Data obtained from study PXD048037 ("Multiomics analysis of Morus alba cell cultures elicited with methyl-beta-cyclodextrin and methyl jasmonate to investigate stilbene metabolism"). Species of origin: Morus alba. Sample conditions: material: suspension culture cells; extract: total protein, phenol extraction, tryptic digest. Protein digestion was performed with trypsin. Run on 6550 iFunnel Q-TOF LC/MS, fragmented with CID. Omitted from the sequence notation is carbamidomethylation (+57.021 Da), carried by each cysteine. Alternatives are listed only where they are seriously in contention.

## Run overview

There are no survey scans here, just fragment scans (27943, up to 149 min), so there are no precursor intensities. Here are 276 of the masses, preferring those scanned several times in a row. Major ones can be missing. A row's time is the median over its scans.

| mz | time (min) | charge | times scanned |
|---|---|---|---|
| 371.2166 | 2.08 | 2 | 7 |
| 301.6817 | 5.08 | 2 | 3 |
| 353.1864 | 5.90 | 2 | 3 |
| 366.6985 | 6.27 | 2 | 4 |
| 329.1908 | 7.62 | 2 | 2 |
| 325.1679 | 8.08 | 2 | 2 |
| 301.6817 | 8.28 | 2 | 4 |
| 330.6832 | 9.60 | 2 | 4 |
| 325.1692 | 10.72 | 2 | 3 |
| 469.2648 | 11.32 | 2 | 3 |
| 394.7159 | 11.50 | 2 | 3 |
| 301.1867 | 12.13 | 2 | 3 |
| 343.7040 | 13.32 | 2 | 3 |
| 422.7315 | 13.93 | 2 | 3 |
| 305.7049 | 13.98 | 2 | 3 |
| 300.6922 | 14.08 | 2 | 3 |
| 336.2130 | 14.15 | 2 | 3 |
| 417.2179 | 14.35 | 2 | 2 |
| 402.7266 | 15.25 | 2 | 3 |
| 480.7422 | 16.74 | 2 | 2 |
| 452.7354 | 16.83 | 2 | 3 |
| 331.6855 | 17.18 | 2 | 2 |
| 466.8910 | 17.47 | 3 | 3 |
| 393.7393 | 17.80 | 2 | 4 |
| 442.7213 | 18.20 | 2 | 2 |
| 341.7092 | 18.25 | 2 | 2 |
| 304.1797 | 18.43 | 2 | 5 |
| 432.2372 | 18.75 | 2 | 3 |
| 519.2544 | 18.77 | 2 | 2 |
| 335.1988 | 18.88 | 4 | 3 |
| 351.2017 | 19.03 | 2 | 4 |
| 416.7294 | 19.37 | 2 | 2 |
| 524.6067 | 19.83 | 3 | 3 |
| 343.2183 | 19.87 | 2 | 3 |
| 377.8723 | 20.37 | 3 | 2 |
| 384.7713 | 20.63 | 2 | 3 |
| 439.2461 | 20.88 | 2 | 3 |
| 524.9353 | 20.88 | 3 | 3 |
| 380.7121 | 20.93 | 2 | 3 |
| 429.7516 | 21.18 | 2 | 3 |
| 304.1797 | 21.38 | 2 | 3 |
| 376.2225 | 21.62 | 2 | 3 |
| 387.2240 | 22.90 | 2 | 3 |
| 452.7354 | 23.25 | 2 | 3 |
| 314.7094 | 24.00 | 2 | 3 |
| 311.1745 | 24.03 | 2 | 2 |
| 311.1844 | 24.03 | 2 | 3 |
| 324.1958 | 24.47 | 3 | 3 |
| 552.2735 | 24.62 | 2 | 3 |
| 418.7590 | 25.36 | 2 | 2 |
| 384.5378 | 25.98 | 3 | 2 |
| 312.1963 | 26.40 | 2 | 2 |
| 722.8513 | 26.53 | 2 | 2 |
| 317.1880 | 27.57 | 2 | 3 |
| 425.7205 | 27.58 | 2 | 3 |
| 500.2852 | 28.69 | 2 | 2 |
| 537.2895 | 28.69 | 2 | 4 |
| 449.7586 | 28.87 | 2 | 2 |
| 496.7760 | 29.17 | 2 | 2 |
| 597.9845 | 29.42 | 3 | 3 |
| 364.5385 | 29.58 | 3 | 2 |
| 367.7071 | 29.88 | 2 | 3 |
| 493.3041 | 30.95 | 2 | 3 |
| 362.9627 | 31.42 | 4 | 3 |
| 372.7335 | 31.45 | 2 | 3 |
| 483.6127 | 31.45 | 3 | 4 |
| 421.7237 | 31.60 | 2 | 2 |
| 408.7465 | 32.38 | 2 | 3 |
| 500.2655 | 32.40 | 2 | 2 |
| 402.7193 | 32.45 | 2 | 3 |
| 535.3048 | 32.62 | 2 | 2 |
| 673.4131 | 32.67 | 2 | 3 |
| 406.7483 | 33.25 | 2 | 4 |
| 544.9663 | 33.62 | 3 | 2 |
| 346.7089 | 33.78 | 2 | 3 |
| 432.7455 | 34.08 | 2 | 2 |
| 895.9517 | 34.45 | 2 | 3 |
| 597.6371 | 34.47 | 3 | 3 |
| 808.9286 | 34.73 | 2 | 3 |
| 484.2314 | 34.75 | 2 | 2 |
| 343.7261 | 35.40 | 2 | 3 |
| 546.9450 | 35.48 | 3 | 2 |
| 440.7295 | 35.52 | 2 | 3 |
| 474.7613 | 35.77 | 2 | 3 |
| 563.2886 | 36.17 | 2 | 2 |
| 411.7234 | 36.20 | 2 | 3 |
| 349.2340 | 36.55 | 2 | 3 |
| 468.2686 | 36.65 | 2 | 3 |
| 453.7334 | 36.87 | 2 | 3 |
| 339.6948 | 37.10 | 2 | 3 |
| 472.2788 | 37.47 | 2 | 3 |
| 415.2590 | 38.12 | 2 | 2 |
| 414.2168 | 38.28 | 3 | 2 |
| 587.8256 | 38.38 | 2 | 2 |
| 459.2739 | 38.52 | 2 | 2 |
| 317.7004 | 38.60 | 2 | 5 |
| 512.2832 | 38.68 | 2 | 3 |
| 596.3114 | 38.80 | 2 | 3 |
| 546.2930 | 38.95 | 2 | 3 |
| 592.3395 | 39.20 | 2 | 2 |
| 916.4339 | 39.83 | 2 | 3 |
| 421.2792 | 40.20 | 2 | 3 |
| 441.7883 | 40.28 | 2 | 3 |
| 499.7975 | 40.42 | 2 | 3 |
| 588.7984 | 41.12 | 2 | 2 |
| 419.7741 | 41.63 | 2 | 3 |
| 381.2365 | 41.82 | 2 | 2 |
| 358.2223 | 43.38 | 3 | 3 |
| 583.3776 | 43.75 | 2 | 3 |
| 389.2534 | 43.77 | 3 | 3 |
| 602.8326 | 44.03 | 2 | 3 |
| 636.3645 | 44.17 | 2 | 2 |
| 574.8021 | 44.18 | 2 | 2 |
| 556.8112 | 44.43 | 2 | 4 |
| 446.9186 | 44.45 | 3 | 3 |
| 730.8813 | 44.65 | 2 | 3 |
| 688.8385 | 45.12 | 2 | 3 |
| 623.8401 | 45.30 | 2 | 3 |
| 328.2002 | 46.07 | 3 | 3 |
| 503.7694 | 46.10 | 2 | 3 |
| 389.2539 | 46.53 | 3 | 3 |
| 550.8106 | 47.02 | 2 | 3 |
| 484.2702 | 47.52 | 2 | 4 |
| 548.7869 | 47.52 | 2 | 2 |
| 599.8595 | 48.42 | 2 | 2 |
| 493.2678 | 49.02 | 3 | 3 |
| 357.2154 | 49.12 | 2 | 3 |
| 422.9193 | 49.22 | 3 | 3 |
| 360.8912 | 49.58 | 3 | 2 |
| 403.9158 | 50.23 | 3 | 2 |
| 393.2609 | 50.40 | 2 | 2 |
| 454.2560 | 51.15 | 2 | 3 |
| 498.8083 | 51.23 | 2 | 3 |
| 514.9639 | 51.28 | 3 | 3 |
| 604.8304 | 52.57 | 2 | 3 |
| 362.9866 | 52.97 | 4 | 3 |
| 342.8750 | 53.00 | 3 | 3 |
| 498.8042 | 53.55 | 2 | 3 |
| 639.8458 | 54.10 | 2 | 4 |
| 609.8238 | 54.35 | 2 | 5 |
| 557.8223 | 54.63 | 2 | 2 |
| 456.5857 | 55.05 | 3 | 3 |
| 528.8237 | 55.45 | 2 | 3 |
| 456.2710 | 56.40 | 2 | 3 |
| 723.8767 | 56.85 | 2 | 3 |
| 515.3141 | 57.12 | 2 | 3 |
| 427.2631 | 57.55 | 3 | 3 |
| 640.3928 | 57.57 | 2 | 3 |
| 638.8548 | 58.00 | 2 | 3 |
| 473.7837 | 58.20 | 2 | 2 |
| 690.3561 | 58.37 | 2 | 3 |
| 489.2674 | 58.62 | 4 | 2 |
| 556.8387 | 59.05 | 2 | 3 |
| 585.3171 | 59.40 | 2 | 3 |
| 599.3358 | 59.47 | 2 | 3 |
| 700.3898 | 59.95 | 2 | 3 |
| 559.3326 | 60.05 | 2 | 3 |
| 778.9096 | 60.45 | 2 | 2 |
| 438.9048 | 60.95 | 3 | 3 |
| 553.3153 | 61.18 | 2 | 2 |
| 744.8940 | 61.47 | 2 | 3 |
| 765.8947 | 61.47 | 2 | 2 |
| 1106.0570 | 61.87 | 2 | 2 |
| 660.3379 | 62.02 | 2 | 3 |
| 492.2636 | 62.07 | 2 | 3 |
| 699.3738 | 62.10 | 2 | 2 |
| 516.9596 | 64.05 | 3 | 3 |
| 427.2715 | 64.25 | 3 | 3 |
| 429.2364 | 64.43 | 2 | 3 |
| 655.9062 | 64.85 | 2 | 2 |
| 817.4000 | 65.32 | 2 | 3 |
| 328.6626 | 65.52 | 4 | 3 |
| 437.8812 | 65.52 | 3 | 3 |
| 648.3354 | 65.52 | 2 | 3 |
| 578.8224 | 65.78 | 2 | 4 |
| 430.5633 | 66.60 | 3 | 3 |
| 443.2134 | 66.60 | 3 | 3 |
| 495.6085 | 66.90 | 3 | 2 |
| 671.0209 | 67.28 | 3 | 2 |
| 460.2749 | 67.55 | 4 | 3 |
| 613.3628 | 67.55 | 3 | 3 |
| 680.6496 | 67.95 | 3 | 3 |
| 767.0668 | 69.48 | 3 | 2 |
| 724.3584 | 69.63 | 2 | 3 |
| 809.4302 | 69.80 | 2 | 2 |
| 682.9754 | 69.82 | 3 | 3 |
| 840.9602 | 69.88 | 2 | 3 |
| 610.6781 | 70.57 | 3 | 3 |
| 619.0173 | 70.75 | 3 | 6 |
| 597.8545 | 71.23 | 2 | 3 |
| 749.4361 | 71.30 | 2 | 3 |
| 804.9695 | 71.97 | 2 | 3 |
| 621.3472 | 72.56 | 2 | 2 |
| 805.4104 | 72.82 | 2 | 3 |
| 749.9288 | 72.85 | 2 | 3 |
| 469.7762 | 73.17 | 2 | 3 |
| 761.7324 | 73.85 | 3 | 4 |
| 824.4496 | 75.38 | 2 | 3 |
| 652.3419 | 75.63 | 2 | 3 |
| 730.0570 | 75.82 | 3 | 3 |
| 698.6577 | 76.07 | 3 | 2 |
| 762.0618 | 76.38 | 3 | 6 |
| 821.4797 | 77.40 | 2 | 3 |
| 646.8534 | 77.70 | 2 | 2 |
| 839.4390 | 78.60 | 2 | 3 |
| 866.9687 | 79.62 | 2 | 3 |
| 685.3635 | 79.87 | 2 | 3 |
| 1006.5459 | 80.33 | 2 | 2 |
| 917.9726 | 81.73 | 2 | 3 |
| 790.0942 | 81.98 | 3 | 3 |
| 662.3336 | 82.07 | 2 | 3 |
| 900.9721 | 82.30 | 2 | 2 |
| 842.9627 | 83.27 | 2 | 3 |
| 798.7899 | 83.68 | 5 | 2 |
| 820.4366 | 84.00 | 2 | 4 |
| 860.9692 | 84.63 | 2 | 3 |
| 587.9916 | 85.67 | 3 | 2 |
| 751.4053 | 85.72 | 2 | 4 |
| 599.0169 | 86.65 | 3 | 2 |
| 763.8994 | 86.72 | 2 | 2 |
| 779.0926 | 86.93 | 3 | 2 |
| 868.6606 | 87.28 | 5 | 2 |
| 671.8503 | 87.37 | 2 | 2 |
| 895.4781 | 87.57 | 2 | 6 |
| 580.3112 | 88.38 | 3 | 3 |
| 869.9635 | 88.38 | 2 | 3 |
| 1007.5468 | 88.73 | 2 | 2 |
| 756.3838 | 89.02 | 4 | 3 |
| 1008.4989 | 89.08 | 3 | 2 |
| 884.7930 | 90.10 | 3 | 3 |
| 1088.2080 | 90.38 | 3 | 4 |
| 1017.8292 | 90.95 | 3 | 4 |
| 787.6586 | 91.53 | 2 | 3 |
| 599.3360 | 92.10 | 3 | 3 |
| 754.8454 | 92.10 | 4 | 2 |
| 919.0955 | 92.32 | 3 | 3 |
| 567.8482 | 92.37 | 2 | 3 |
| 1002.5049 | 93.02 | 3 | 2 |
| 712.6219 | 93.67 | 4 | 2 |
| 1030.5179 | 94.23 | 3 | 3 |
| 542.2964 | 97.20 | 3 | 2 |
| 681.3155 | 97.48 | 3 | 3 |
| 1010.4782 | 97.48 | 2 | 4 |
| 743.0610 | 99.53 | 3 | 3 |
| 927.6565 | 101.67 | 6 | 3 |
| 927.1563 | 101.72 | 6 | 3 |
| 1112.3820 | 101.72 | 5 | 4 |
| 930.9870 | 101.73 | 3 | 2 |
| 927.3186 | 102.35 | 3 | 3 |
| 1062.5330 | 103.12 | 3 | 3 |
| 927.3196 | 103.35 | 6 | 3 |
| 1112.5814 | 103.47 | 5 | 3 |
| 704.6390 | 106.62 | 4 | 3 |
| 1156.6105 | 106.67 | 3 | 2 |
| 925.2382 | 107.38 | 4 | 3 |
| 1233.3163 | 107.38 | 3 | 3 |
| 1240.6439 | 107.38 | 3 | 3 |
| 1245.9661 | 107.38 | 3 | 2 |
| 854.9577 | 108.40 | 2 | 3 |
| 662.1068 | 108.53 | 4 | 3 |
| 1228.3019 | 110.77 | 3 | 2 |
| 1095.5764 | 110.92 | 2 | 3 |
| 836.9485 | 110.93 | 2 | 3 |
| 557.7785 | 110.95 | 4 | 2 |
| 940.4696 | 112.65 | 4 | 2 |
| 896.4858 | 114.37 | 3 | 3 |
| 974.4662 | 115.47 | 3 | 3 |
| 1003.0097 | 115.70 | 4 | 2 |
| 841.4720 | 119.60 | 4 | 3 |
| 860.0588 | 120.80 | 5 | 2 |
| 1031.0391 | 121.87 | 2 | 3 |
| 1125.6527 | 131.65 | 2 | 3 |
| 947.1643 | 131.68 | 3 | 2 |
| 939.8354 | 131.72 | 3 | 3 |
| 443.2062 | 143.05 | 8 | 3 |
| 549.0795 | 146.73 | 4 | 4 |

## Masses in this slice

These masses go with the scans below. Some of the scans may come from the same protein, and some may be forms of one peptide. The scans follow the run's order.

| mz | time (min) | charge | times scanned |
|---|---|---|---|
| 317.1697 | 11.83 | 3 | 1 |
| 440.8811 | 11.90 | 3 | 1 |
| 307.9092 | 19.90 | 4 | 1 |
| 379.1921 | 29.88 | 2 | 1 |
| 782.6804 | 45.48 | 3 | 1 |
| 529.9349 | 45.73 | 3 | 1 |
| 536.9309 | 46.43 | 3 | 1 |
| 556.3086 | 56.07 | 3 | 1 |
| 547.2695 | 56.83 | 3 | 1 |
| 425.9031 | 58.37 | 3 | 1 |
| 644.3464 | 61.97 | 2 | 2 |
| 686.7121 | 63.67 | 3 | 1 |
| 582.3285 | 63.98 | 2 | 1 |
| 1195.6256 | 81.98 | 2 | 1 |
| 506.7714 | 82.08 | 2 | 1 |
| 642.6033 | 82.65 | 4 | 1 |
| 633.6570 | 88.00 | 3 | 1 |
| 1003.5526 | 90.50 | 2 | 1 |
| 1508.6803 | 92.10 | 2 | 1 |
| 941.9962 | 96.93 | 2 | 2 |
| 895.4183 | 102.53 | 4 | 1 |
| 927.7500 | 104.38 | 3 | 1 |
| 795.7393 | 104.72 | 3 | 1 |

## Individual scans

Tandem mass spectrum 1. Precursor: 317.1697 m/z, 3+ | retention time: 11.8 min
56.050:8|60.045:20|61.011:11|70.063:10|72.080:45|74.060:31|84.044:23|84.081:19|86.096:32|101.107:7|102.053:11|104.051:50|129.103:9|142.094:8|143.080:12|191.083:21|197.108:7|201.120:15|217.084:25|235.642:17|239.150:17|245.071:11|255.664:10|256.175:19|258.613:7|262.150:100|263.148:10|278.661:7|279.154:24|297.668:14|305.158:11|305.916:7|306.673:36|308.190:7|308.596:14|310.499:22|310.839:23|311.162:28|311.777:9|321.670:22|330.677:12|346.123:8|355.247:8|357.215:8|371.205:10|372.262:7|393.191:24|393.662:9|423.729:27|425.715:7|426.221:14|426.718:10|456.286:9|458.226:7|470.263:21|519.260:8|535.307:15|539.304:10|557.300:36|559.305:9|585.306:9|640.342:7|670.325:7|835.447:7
Peak annotations: 262.150 y2 +SR, 393.191 y3 +M, 425.715 y7++, 256.175 b2 +VR, 355.247 b3 +V, 470.263 b4 +D, 235.642 b4++, 557.300 b5 +S, 279.154 b5++, 239.150 b2-NH3, 539.304 b5-H2O, 670.325 b6-H2O, 311.162 precursor-H2O+++, 371.205 int(RVD), 60.045 immonium S, 72.080 immonium V, 104.051 immonium M
Sequence: VRVDSMSR
Assignment confidence: 98%
Other candidates: none found

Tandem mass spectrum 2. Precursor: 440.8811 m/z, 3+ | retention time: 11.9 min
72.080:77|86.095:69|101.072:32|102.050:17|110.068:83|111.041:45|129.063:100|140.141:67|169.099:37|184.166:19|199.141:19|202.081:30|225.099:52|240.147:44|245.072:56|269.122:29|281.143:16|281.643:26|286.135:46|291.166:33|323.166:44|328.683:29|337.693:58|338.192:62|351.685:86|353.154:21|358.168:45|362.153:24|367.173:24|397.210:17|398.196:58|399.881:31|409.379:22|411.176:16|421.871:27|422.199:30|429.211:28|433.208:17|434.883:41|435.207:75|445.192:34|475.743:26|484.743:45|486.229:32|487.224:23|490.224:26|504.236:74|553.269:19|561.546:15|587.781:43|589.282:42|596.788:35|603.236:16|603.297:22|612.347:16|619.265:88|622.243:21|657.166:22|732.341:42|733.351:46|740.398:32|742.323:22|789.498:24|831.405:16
Peak annotations: no assignments
Sequence: no peptide assigned

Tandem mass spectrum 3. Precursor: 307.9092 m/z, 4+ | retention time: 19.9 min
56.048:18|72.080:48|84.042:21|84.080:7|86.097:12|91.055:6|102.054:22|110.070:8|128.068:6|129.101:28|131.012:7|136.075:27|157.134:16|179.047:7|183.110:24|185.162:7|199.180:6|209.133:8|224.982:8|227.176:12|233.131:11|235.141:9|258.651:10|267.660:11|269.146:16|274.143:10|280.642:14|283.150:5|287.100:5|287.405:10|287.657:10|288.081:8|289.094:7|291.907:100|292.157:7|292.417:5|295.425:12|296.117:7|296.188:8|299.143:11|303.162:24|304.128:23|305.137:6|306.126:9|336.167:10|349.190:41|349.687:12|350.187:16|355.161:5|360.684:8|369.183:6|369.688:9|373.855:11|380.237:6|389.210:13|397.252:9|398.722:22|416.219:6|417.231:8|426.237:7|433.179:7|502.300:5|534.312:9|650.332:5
Peak annotations: 397.252 y3 +HLK, 534.312 y4 +H, 267.660 y4++, 349.190 y5++ +Y, 233.131 y5+++, 398.722 y6++ +V, 304.128 b3 +M(+15.99)GV, 433.179 b4 +E, 129.101 y1-H2O, 291.907 precursor-CH4SO++++, 72.080 immonium V, 84.080 immonium K-NH3, 86.097 immonium L/I, 102.054 immonium E, 110.070 immonium H, 136.075 immonium Y, 292.157 precursor-CH4SO++++ isotope
Sequence: M(+15.99)GVEVYHHLK
Assignment confidence: 98%
Other candidates: none found

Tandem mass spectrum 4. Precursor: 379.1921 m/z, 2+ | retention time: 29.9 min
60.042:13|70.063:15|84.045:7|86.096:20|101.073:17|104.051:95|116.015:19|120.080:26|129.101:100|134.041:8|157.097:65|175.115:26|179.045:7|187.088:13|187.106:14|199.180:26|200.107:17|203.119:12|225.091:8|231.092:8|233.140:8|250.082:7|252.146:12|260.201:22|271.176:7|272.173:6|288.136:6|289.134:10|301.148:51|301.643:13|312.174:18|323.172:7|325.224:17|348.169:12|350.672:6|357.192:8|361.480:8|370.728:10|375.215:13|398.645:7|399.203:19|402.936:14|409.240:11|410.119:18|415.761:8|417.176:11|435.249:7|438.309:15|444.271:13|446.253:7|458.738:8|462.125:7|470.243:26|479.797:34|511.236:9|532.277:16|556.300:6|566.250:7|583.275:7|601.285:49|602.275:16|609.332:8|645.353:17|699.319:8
Peak annotations: 175.115 y1 +R, 312.174 y2 +H, 399.203 y3 +S, 470.243 y4 +A, 601.285 y5 +M, 301.148 y5++, 157.097 b2 +GV, 288.136 b3 +M, 583.275 b6 +ASH, 129.101 a2, 104.051 immonium M
Sequence: GVMASHR
Assignment confidence: 95%
Other candidates: none found

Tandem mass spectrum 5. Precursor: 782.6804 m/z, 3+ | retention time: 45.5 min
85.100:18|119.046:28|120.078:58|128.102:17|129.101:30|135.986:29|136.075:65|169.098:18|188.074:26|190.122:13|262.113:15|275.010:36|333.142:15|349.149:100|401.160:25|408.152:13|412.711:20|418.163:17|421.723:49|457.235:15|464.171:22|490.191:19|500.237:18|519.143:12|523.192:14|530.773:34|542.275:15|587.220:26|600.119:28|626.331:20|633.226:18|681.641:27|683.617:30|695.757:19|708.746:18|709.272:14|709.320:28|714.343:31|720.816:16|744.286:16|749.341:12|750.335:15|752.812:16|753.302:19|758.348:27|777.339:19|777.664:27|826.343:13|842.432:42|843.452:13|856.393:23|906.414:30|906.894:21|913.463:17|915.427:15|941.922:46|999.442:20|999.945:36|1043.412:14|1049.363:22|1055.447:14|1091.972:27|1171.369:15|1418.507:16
Peak annotations: 842.432 y7, 421.723 y7++, 913.463 y8 +A, 457.235 y8++, 530.773 y9++ +F, 720.816 y13++, 749.341 y14++ +G, 906.414 y17++ +TNV, 941.922 y18++ +A, 999.442 y19++ +D, 1091.972 y21++ +GQ, 349.149 b3 +YGQ, 464.171 b4 +D, 1043.412 b10, 129.101 y1-H2O, 500.237 y4-H2O, 412.711 y7-H2O++, 120.078 immonium F, 136.075 immonium Y, 999.945 y19++ isotope
Sequence: YGQDATNVGDEGGFAPNIQENK with a sodium ion in place of a proton (+21.982 Da); the site is not settled
Assignment confidence: 40%
Other candidates: none found

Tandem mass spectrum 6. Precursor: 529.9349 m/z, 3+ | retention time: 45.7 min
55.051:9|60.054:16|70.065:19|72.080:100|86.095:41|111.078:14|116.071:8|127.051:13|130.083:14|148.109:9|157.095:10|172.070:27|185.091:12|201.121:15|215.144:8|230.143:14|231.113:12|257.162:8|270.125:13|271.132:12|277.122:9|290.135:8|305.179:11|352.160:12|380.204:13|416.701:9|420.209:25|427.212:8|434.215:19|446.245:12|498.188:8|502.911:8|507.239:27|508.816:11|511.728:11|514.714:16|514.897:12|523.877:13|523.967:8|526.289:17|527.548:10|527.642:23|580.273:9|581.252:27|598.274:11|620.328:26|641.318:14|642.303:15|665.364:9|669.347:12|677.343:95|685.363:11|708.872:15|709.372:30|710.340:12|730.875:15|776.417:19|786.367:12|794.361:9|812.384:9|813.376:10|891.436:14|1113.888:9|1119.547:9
Peak annotations: 305.179 y3 +GTK, 420.209 y4 +N(+0.98), 507.239 y5 +S, 620.328 y6 +L, 677.343 y7 +G, 776.417 y8 +V, 891.436 y9 +D, 1119.547 y11 +EV, 708.872 y14++ +PTV, 172.070 b2 +GN, 598.274 b6, 812.384 b8 +VD, 116.071 y2-NH3++, 380.204 y8-NH3++, 352.160 b4-H2O, 580.273 b6-H2O, 581.252 b6-NH3, 794.361 b8-H2O, 157.095 int(VG), 201.121 int(TV), 70.065 immonium P, 72.080 immonium V, 86.095 immonium L/I
Sequence: GNPTVEVDVGLSN(+0.98)GTK
Assignment confidence: 98%
Other candidates: none found

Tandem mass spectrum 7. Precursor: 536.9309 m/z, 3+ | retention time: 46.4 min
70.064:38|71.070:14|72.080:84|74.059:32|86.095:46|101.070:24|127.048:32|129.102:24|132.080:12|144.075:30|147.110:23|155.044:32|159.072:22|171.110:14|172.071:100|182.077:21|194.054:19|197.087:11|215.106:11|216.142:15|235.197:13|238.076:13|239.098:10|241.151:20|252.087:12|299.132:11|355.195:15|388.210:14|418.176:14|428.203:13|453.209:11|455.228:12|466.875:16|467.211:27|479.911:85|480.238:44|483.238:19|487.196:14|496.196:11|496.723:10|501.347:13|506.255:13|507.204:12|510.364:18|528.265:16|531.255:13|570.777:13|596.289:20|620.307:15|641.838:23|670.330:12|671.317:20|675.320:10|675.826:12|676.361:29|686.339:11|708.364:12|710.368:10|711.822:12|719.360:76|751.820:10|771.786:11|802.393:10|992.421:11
Peak annotations: 147.110 y1 +K, 74.059 y1++, 506.255 y5, 676.361 y7 +GL, 570.777 y11++, 620.307 y12++ +V, 719.360 y14++ +PT, 479.911 y14+++, 172.071 b2 +GN, 129.102 y1-H2O, 155.044 b2-NH3, 144.075 a2, 531.255 precursor-NH3+++, 70.064 immonium P, 72.080 immonium V, 86.095 immonium L/I
Sequence: GNPTVEVDVGLSNGTK and a sodium ion in place of a proton (+21.982 Da), position not fixed by the fragments
Assignment confidence: 30%
Other candidates: none found

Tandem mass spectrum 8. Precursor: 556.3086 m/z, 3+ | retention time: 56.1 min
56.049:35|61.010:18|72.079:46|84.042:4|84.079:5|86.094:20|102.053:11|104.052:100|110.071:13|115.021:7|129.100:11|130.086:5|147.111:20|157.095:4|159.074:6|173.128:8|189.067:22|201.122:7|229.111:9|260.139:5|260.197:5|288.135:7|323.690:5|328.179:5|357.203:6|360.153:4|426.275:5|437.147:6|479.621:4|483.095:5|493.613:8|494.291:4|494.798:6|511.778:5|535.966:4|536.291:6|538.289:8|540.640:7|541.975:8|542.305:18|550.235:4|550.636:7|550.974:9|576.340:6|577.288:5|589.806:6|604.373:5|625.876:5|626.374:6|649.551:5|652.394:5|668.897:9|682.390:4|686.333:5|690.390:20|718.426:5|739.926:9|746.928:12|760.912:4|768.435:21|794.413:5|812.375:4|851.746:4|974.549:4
Peak annotations: 147.111 y1 +K, 260.197 y2 +I, 426.275 y7++, 494.798 y8++ +H, 576.340 y9++ +Y, 625.876 y10++ +V, 690.390 y11++ +E, 739.926 y12++ +V, 768.435 y13++ +G, 189.067 b2 +MG, 288.135 b3 +V, 760.912 b13++, 130.086 y1-NH3, 260.139 a3, 550.636 precursor-NH3+++, 157.095 int(GV), 72.079 immonium V, 84.079 immonium K-NH3, 86.094 immonium L/I, 102.053 immonium E, 104.052 immonium M, 110.071 immonium H, 550.974 precursor-NH3+++ isotope, 626.374 y10++ isotope
Sequence: MGVEVYHHLK(+43.01)AVIK
Assignment confidence: 80%
Other candidates: none found

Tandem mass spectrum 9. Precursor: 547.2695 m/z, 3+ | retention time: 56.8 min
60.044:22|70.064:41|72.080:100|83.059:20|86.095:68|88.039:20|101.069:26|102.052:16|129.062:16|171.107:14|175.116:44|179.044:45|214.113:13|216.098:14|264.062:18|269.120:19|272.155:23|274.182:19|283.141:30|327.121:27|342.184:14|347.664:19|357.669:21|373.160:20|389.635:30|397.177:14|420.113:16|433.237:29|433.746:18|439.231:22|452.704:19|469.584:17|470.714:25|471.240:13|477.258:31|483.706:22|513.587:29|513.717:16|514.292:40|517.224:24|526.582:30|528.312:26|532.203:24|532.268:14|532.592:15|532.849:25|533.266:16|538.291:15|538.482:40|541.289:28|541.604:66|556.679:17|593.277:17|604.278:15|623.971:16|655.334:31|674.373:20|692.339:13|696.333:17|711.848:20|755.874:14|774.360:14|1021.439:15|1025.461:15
Peak annotations: 175.116 y1 +R, 274.182 y2 +V, 674.373 y6, 593.277 y11++, 214.113 b2 +VN, 60.044 immonium S, 72.080 immonium V, 86.095 immonium L/I, 101.069 immonium Q, 102.052 immonium E
Sequence: VNQIGSVTESIEAVR with a calcium ion in place of two protons (+37.947 Da); the site is not settled
Assignment confidence: 40%
Other candidates: none found

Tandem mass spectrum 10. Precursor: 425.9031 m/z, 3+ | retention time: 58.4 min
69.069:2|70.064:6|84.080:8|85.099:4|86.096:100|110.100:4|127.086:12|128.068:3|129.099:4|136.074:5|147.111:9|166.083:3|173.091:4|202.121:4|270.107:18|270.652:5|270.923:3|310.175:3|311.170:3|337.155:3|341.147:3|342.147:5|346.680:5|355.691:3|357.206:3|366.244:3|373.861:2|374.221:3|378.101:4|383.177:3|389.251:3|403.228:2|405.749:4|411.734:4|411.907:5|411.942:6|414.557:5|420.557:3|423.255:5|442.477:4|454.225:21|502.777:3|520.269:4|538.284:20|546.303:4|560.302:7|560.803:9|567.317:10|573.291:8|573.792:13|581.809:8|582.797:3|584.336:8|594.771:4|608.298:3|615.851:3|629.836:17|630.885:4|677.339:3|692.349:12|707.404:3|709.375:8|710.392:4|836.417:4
Peak annotations: 147.111 y1 +K, 310.175 y2 +Y, 423.255 y3 +L, 538.284 y4 +D, 709.375 y5 +K(+43.01), 411.734 y6++ +L, 581.809 y10++, 454.225 b5, 567.317 b6 +L, 520.269 y4-H2O, 692.349 y5-NH3, 346.680 y5-NH3++, 403.228 y6-NH3++, 573.291 y10-NH3++, 836.417 b8-NH3, 270.107 int(PGD), 70.064 immonium P, 84.080 immonium K-NH3, 86.096 immonium L/I, 136.074 immonium Y
Sequence: IPGDALK(+43.01)DLYK
Assignment confidence: 90%
Other candidates: none found

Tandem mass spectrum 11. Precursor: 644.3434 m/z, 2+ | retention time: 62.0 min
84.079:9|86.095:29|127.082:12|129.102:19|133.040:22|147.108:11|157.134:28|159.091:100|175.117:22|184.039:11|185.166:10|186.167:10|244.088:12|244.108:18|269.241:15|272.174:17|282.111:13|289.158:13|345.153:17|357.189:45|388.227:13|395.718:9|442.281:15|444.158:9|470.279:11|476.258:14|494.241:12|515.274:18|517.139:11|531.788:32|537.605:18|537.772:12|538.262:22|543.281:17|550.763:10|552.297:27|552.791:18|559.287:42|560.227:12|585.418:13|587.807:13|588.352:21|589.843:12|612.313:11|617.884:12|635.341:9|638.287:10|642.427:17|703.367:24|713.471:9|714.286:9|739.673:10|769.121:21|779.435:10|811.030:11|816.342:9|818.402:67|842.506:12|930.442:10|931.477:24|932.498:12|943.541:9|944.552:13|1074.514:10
Peak annotations: 175.117 y1 +R, 289.158 y2 +N, 388.227 y3 +V, 588.352 y5 +SI, 703.367 y6 +D, 818.402 y7 +D, 931.477 y8 +I, 559.287 y9++ +W, 587.807 y10++ +G, 357.189 b3 +LGW, 470.279 b4 +I, 550.763 y9-NH3++, 442.281 a4, 635.341 precursor-H2O++, 86.095 immonium L/I, 159.091 immonium W
Sequence: LGWIDDSIVNR
Assignment confidence: 90%
Other candidates: none found

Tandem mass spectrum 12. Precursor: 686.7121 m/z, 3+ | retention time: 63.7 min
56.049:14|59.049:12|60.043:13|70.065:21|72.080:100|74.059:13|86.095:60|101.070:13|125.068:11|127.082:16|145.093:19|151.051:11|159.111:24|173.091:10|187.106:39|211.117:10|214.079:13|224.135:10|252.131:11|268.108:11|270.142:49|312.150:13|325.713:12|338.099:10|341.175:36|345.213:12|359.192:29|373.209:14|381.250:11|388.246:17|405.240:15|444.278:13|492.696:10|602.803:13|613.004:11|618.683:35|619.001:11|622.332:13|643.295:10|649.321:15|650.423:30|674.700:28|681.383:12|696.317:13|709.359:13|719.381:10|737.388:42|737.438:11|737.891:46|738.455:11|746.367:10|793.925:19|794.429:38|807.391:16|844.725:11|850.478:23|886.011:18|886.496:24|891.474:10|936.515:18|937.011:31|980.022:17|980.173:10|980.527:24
Peak annotations: 74.059 y1++ +K, 650.423 y6, 325.713 y6++, 737.388 y14++, 793.925 y15++ +L, 850.478 y16++ +I, 936.515 y18++ +TA, 980.022 y19++ +S, 187.106 b2 +VS, 359.192 b4 +TA, 270.142 b3-H2O, 159.111 a2, 373.209 int(STAI), 60.043 immonium S, 70.065 immonium P, 72.080 immonium V, 86.095 immonium L/I, 737.891 y14++ isotope, 937.011 y18++ isotope, 980.527 y19++ isotope
Sequence: VSTAILGAEHDNLSPPPLVK
Assignment confidence: 90%
Other candidates: none found

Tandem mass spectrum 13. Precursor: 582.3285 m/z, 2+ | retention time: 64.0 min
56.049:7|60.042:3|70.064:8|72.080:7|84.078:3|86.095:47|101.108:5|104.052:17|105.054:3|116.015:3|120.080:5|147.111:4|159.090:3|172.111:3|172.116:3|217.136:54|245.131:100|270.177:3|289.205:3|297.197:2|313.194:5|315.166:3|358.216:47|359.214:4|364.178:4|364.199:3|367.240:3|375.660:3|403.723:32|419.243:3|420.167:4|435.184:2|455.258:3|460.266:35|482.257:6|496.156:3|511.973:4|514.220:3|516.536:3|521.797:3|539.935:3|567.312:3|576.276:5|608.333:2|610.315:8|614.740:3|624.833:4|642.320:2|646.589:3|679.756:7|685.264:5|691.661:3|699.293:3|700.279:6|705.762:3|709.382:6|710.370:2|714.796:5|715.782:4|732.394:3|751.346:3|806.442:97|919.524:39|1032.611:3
Peak annotations: 147.111 y1 +K, 482.257 y4 +STF, 610.315 y6 +GA, 709.382 y7 +V, 806.442 y8 +P, 403.723 y8++, 919.524 y9 +L, 460.266 y9++, 1032.611 y10 +I, 245.131 b2 +MI, 358.216 b3 +L, 217.136 a2, 315.166 int(VGAS), 70.064 immonium P, 72.080 immonium V, 86.095 immonium L/I, 101.108 immonium K, 104.052 immonium M, 120.080 immonium F, 105.054 immonium M isotope
Sequence: MILPVGASTFK
Assignment confidence: 99%
Other candidates: none found

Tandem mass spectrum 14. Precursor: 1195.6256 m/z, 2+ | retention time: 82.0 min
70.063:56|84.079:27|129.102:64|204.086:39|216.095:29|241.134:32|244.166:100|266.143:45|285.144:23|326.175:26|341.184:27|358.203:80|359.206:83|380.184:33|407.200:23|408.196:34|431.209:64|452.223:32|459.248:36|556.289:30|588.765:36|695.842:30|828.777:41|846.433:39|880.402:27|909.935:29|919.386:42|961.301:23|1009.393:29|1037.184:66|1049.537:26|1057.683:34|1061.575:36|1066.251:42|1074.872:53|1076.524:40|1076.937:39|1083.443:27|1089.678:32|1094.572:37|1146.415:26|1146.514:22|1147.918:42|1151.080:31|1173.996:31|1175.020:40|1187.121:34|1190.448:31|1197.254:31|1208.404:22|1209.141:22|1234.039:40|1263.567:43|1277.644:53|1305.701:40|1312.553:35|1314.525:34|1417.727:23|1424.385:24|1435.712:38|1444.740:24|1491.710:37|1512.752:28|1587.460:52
Peak annotations: 244.166 y2 +PK, 358.203 y3 +N, 459.248 y4 +T, 1305.701 y12, 431.209 b4, 1491.710 b14, 341.184 y3-NH3, 1076.524 y10-NH3, 1187.121 precursor-NH3++, 70.063 immonium P, 84.079 immonium K-NH3
Sequence: LTSEIGEQVQIVGDDLLVTNPK plus a sodium ion in place of a proton (+21.982 Da), site not determined
Assignment confidence: 40%
Other candidates: none found

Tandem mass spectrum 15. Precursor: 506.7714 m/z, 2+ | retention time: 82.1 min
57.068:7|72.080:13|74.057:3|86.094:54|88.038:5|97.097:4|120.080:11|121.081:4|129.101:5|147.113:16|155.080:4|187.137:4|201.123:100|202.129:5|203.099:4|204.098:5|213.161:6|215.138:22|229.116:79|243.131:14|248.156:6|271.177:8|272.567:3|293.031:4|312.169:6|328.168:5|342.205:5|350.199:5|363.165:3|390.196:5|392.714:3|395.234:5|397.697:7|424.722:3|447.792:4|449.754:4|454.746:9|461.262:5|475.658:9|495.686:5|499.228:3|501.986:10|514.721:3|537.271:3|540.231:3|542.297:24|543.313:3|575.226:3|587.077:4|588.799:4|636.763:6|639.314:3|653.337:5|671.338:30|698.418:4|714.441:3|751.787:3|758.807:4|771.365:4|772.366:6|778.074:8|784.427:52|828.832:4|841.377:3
Peak annotations: 147.113 y1 +K, 248.156 y2 +T, 395.234 y3 +F, 542.297 y4 +F, 671.338 y5 +E, 784.427 y6 +L, 392.714 y6++, 229.116 b2 +DL, 342.205 b3 +L, 129.101 y1-H2O, 653.337 y5-H2O, 88.038 a1, 201.123 a2, 537.271 int(LEFF), 86.094 immonium L/I, 120.080 immonium F
Sequence: DLLEFFTK
Assignment confidence: 99%
Other candidates: none found

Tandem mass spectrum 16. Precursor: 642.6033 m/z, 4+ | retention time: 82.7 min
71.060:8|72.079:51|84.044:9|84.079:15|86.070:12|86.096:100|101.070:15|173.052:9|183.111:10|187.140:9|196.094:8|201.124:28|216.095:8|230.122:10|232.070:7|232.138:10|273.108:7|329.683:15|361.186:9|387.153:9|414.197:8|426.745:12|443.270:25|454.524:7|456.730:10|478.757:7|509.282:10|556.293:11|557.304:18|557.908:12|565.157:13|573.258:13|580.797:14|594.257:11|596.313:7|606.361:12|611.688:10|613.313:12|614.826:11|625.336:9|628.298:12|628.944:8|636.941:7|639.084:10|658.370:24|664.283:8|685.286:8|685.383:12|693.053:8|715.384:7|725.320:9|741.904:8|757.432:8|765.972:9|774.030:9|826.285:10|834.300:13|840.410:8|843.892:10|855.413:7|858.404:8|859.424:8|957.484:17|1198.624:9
Peak annotations: 443.270 y3 +PK(+43.01)R, 557.304 y4 +N, 658.370 y5 +T, 329.683 y5++, 757.432 y6 +V, 685.383 y12++, 741.904 y13++ +I, 858.404 b8, 957.484 b9 +V, 1198.624 b11 +QI, 426.745 y7-H2O++, 840.410 b8-H2O, 187.140 a2, 414.197 int(GEQV), 72.079 immonium V, 84.044 immonium E-H2O, 86.096 immonium L/I, 101.070 immonium Q
Sequence: LTSEIGEQVQIVGDDLLVTNPK(+43.01)R
Assignment confidence: 40%
Other candidates: none found

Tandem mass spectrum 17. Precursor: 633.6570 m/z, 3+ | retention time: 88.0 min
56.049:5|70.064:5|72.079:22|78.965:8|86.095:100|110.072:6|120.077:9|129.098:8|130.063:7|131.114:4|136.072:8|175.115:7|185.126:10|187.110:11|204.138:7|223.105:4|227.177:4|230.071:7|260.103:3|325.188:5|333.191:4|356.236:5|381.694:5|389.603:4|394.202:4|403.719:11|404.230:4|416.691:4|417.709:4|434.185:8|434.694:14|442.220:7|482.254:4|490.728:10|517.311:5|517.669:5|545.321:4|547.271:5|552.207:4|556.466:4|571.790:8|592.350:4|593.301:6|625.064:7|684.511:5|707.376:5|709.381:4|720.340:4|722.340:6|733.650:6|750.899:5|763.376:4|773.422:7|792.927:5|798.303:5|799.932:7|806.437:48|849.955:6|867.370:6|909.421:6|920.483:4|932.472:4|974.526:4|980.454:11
Against scan 13, the neutral mass is about 735.31 Da heavier. The peaks in common include scan 13's y4, y7, y8 and y8++. Moved by the same mass: scan 13's b2 to 980.454 (b8 here).
Peak annotations: 482.254 y4, 709.381 y7 +VGA, 806.437 y8 +P, 403.719 y8++, 185.126 b2 +LA, 720.340 b6, 867.370 b7 +M(+15.99), 980.454 b8 +I, 593.301 y6-NH3, 260.103 int(MQ), 552.207 int(QEFM(+15.99)), 70.064 immonium P, 72.079 immonium V, 86.095 immonium L/I, 120.077 immonium F
Sequence: LAMQEFM(+15.99)ILPVGASTFK
Assignment confidence: 80%
Other candidates: LAM(+15.99)QEFMILPVGASTFK (10%)

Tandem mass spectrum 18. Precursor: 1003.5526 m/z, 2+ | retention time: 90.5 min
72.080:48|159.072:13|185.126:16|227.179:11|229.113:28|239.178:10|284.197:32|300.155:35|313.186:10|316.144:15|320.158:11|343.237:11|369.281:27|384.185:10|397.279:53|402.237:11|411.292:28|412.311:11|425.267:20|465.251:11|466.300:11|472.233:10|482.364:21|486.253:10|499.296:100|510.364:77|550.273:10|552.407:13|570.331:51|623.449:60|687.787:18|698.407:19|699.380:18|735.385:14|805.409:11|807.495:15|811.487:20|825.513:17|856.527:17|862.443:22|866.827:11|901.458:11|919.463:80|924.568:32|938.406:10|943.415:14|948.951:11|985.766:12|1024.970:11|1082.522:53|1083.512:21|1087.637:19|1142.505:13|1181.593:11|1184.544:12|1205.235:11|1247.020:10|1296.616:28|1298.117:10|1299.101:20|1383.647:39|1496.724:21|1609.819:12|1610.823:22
Peak annotations: 499.296 y4, 570.331 y5 +A, 699.380 y6 +E, 862.443 y7 +Y, 919.463 y8 +G, 1082.522 y9 +Y, 1181.593 y10 +V, 1296.616 y11 +D, 1383.647 y12 +S, 1496.724 y13 +I, 1609.819 y14 +L, 805.409 y14++, 185.126 b2 +LA, 284.197 b3 +V, 397.279 b4 +L, 510.364 b5 +L, 623.449 b6 +I, 825.513 b8 +SD, 924.568 b9 +V, 1087.637 b10 +Y, 901.458 y8-H2O, 807.495 b8-H2O, 320.158 int(VYG), 72.080 immonium V, 1610.823 y14 isotope
Sequence: LAVLLISDVYGYEAPNLR
Assignment confidence: 99%
Other candidates: none found

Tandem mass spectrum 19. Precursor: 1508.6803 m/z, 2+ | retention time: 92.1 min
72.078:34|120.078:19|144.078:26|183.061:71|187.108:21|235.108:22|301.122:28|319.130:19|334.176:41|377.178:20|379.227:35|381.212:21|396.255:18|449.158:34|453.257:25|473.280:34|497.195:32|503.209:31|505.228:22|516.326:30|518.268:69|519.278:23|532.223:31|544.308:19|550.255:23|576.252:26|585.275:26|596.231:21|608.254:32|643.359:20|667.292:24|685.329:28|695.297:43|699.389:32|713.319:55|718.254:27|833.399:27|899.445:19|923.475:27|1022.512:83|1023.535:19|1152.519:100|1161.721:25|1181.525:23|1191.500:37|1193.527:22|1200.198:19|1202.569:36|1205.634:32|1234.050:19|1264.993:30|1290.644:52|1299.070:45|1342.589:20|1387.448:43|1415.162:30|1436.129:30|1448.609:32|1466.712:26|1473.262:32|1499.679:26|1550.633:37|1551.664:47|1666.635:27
Peak annotations: 381.212 y3 +YAK, 518.268 y4 +H, 833.399 y6 +WE, 1191.500 y9 +QDD, 1550.633 y12 +PFD, 1152.519 y19++, 1234.050 y20++ +Y, 235.108 b2 +SF, 334.176 b3 +V, 550.255 b5 +SE, 713.319 b6 +Y, 1022.512 b9 +PIV, 1466.712 b13, 695.297 b6-H2O, 1499.679 precursor-H2O++, 72.078 immonium V, 120.078 immonium F
Sequence: SFVSEYPIVSIEDPFDQDDWEHYAK
Assignment confidence: 90%
Other candidates: none found

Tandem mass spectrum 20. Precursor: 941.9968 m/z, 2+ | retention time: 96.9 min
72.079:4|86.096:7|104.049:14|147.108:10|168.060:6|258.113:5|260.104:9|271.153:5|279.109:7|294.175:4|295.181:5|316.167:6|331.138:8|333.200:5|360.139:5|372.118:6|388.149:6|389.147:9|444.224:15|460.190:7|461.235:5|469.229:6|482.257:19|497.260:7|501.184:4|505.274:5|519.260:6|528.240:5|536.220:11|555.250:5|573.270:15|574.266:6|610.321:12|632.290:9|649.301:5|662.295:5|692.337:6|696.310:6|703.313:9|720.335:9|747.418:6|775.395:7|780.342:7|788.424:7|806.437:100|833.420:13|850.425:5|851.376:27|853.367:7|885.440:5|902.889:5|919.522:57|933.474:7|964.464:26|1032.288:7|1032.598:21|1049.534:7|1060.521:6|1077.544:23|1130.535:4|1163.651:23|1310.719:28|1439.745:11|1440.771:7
Compared with scan 13, the neutral mass is about 719.34 Da heavier. Shared peaks include that scan's y4, y6, y8, y9 and y10. Shifted by that mass: that scan's b2 to 964.464 (b8 here), b3 to 1077.544 (b9 here).
Peak annotations: 482.257 y4, 610.321 y6 +GA, 806.437 y8 +PV, 919.522 y9 +L, 1032.598 y10 +I, 1163.651 y11 +M, 1310.719 y12 +F, 1439.745 y13 +E, 885.440 y16++ +AMQ, 316.167 b3 +LAM, 444.224 b4 +Q, 573.270 b5 +E, 720.335 b6 +F, 851.376 b7 +M, 964.464 b8 +I, 1077.544 b9 +L, 788.424 y8-H2O, 775.395 y14-H2O++, 555.250 b5-H2O, 703.313 b6-NH3, 1060.521 b9-NH3, 692.337 a6, 933.474 precursor-NH3++, 260.104 int(MQ), 389.147 int(MQE), 72.079 immonium V, 86.096 immonium L/I
Sequence: LAMQEFMILPVGASTFK
Assignment confidence: 99%
Other candidates: none found

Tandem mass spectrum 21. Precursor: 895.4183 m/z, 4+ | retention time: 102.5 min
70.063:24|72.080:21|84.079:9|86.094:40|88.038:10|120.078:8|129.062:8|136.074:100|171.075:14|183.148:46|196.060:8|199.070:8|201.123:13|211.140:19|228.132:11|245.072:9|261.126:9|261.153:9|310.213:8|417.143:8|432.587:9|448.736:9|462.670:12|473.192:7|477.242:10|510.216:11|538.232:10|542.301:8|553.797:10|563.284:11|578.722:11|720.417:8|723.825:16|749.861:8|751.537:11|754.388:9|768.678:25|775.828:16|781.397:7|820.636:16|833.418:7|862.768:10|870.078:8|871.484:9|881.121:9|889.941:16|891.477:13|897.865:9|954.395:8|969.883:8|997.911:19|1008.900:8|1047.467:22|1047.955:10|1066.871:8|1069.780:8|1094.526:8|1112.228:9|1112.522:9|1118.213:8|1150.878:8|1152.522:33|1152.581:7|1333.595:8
Peak annotations: 775.828 y12++, 897.865 y14++ +ED, 954.395 y15++ +I, 997.911 y16++ +S, 1047.467 y17++ +V, 1152.522 y19++ +PI, 768.678 y19+++, 563.284 b4, 448.736 b7++ +SFV, 1112.522 b9 +SE, 1333.595 y22-NH3++, 1094.526 b9-H2O, 88.038 a1, 201.123 a2, 310.213 int(PIV), 70.063 immonium P, 72.080 immonium V, 86.094 immonium L/I, 120.078 immonium F, 136.074 immonium Y
Sequence: DLYK(+43.01)SFVSEYPIVSIEDPFDQDDWEHYAK
Assignment confidence: 35%
Other candidates: none found

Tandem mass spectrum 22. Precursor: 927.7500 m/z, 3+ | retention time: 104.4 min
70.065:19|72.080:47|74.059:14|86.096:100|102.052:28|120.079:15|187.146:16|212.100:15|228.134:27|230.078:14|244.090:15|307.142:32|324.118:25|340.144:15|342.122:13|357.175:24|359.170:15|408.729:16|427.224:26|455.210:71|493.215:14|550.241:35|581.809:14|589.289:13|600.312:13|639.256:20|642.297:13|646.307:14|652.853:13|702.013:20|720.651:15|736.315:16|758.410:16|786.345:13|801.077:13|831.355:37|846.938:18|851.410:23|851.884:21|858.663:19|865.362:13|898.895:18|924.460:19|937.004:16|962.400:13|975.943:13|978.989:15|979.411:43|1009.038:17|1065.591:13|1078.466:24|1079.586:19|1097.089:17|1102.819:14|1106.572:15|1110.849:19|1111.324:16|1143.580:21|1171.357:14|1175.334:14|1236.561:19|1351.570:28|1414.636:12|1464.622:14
Peak annotations: 307.142 y2 +CK, 493.215 y3 +W, 550.241 y4 +G, 736.315 y5 +W, 865.362 y6 +E, 979.411 y7 +N, 1078.466 y8 +V, 1236.561 y10 +GT, 1351.570 y11 +D, 975.943 y16++, 455.210 b4, 831.355 b7 +DNF, 962.400 b8 +M, 851.884 y14-H2O++, 324.118 b3-H2O, 228.134 int(VQ), 230.078 int(DN), 244.090 int(NE), 357.175 int(QLD), 72.080 immonium V, 74.059 immonium T, 86.096 immonium L/I, 120.079 immonium F
Sequence: (-17.03)-QTEIDNFMVQQLDGTVNEWGWCK
Assignment confidence: 99%
Other candidates: none found

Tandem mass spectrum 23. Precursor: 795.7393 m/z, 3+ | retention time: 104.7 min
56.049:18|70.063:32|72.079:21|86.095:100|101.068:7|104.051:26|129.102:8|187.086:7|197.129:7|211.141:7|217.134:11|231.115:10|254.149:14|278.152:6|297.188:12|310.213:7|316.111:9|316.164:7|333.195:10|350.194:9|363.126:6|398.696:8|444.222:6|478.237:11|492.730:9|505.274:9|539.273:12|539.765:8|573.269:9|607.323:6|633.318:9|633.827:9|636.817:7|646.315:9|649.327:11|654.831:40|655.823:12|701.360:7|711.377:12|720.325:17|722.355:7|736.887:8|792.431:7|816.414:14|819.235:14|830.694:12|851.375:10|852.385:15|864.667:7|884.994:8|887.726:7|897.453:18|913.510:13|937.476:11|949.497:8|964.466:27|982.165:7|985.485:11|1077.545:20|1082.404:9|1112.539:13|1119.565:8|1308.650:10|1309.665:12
Compared with scan 20, this peptide measures about 502.22 Da heavier. Shared peaks include that scan's b3, b4, b5, b6, b7, b8 and b9. Moved by the same mass: that scan's y6 to 1112.539 (y10 here), y8 to 1308.650 (y12 here).
Peak annotations: 278.152 y2 +MK, 478.237 y4 +EA, 649.327 y5 +K(+43.01), 897.453 y7 +TF, 1112.539 y10 +GAS, 1308.650 y12 +PV, 654.831 y12++, 711.377 y13++ +L, 316.164 b3 +LAM, 444.222 b4 +Q, 573.269 b5 +E, 720.325 b6 +F, 851.375 b7 +M, 964.466 b8 +I, 1077.545 b9 +L, 129.102 y1-H2O, 646.315 y12-NH3++, 197.129 int(PV), 254.149 int(PVG), 310.213 int(LPV), 70.063 immonium P, 72.079 immonium V, 86.095 immonium L/I, 104.051 immonium M, 1309.665 y12 isotope
Sequence: LAMQEFMILPVGASTFK(+43.01)EAMK
Assignment confidence: 90%
Other candidates: none found

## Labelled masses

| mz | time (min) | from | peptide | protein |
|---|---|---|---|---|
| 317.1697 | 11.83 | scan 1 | VRVDSMSR | CCT-beta (W9S424) |
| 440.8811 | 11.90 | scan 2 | unknown | - |
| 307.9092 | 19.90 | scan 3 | M(+15.99)GVEVYHHLK | phosphopyruvate hydratase (W9RDF9) |
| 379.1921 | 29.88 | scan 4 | GVMASHR | phosphopyruvate hydratase (W9RDF9) |
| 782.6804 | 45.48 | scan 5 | YGQDATNVGDEGGFAPNIQENK with a sodium ion in place of a proton (+21.982 Da); the site is not settled (only a guess) | phosphopyruvate hydratase (W9RDF9), if the peptide is right |
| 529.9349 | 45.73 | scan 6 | GNPTVEVDVGLSN(+0.98)GTK | phosphopyruvate hydratase (W9RDF9) |
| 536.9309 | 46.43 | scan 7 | GNPTVEVDVGLSNGTK plus a sodium ion in place of a proton (+21.982 Da), site not determined (only a guess) | phosphopyruvate hydratase (W9RDF9), if the peptide is right |
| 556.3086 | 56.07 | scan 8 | MGVEVYHHLK(+43.01)AVIK (uncertain) | phosphopyruvate hydratase (W9RDF9), if the peptide is right |
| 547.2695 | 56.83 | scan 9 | VNQIGSVTESIEAVR, carrying a calcium ion in place of two protons (+37.947 Da) at an undetermined site (only a guess) | phosphopyruvate hydratase (W9RDF9), if the peptide is right |
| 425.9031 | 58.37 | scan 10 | IPGDALK(+43.01)DLYK | phosphopyruvate hydratase (W9RDF9) |
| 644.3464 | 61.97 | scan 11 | LGWIDDSIVNR | 3-dehydroquinate synthase, chloroplastic (W9SKI7) |
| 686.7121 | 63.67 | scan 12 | VSTAILGAEHDNLSPPPLVK | Dienelactone hydrolase domain-containing protein (W9RU12) |
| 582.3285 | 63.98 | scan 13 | MILPVGASTFK | phosphopyruvate hydratase (W9RDF9) |
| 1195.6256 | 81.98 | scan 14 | LTSEIGEQVQIVGDDLLVTNPK, carrying a sodium ion in place of a proton (+21.982 Da) at an undetermined site (only a guess) | phosphopyruvate hydratase (W9RDF9), if the peptide is right |
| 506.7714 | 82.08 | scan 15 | DLLEFFTK | Dienelactone hydrolase domain-containing protein (W9RU12) |
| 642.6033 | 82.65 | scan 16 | LTSEIGEQVQIVGDDLLVTNPK(+43.01)R (only a guess) | phosphopyruvate hydratase (W9RDF9), if the peptide is right |
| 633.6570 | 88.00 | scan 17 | LAMQEFM(+15.99)ILPVGASTFK (site uncertain) | phosphopyruvate hydratase (W9RDF9) |
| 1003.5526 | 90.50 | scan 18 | LAVLLISDVYGYEAPNLR | Dienelactone hydrolase domain-containing protein (W9RU12) |
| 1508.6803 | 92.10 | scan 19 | SFVSEYPIVSIEDPFDQDDWEHYAK | phosphopyruvate hydratase (W9RDF9) |
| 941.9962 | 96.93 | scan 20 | LAMQEFMILPVGASTFK | phosphopyruvate hydratase (W9RDF9) |
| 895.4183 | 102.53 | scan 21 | DLYK(+43.01)SFVSEYPIVSIEDPFDQDDWEHYAK (only a guess) | phosphopyruvate hydratase (W9RDF9), if the peptide is right |
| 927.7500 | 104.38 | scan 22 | (-17.03)-QTEIDNFMVQQLDGTVNEWGWCK | phosphopyruvate hydratase (W9RDF9) |
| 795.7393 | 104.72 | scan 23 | LAMQEFMILPVGASTFK(+43.01)EAMK | phosphopyruvate hydratase (W9RDF9) |

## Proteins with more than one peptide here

- Scans 3, 4, 6, 10, 13, 17, 19, 20, 22 and 23: 9 peptides of phosphopyruvate hydratase (L484_003561, W9RDF9, Morus notabilis). These scans cover residues 17-32, 86-108, 168-198, 278-313 and 375-381 of its 444 residues. Scans 5, 7, 8, 9, 14, 16 and 21 may belong here too.
- Scans 12, 15 and 18: 3 peptides of Dienelactone hydrolase domain-containing protein (L484_010046, W9RU12, Morus notabilis). These scans cover residues 318-335, 451-470 and 517-524 of its 527 residues.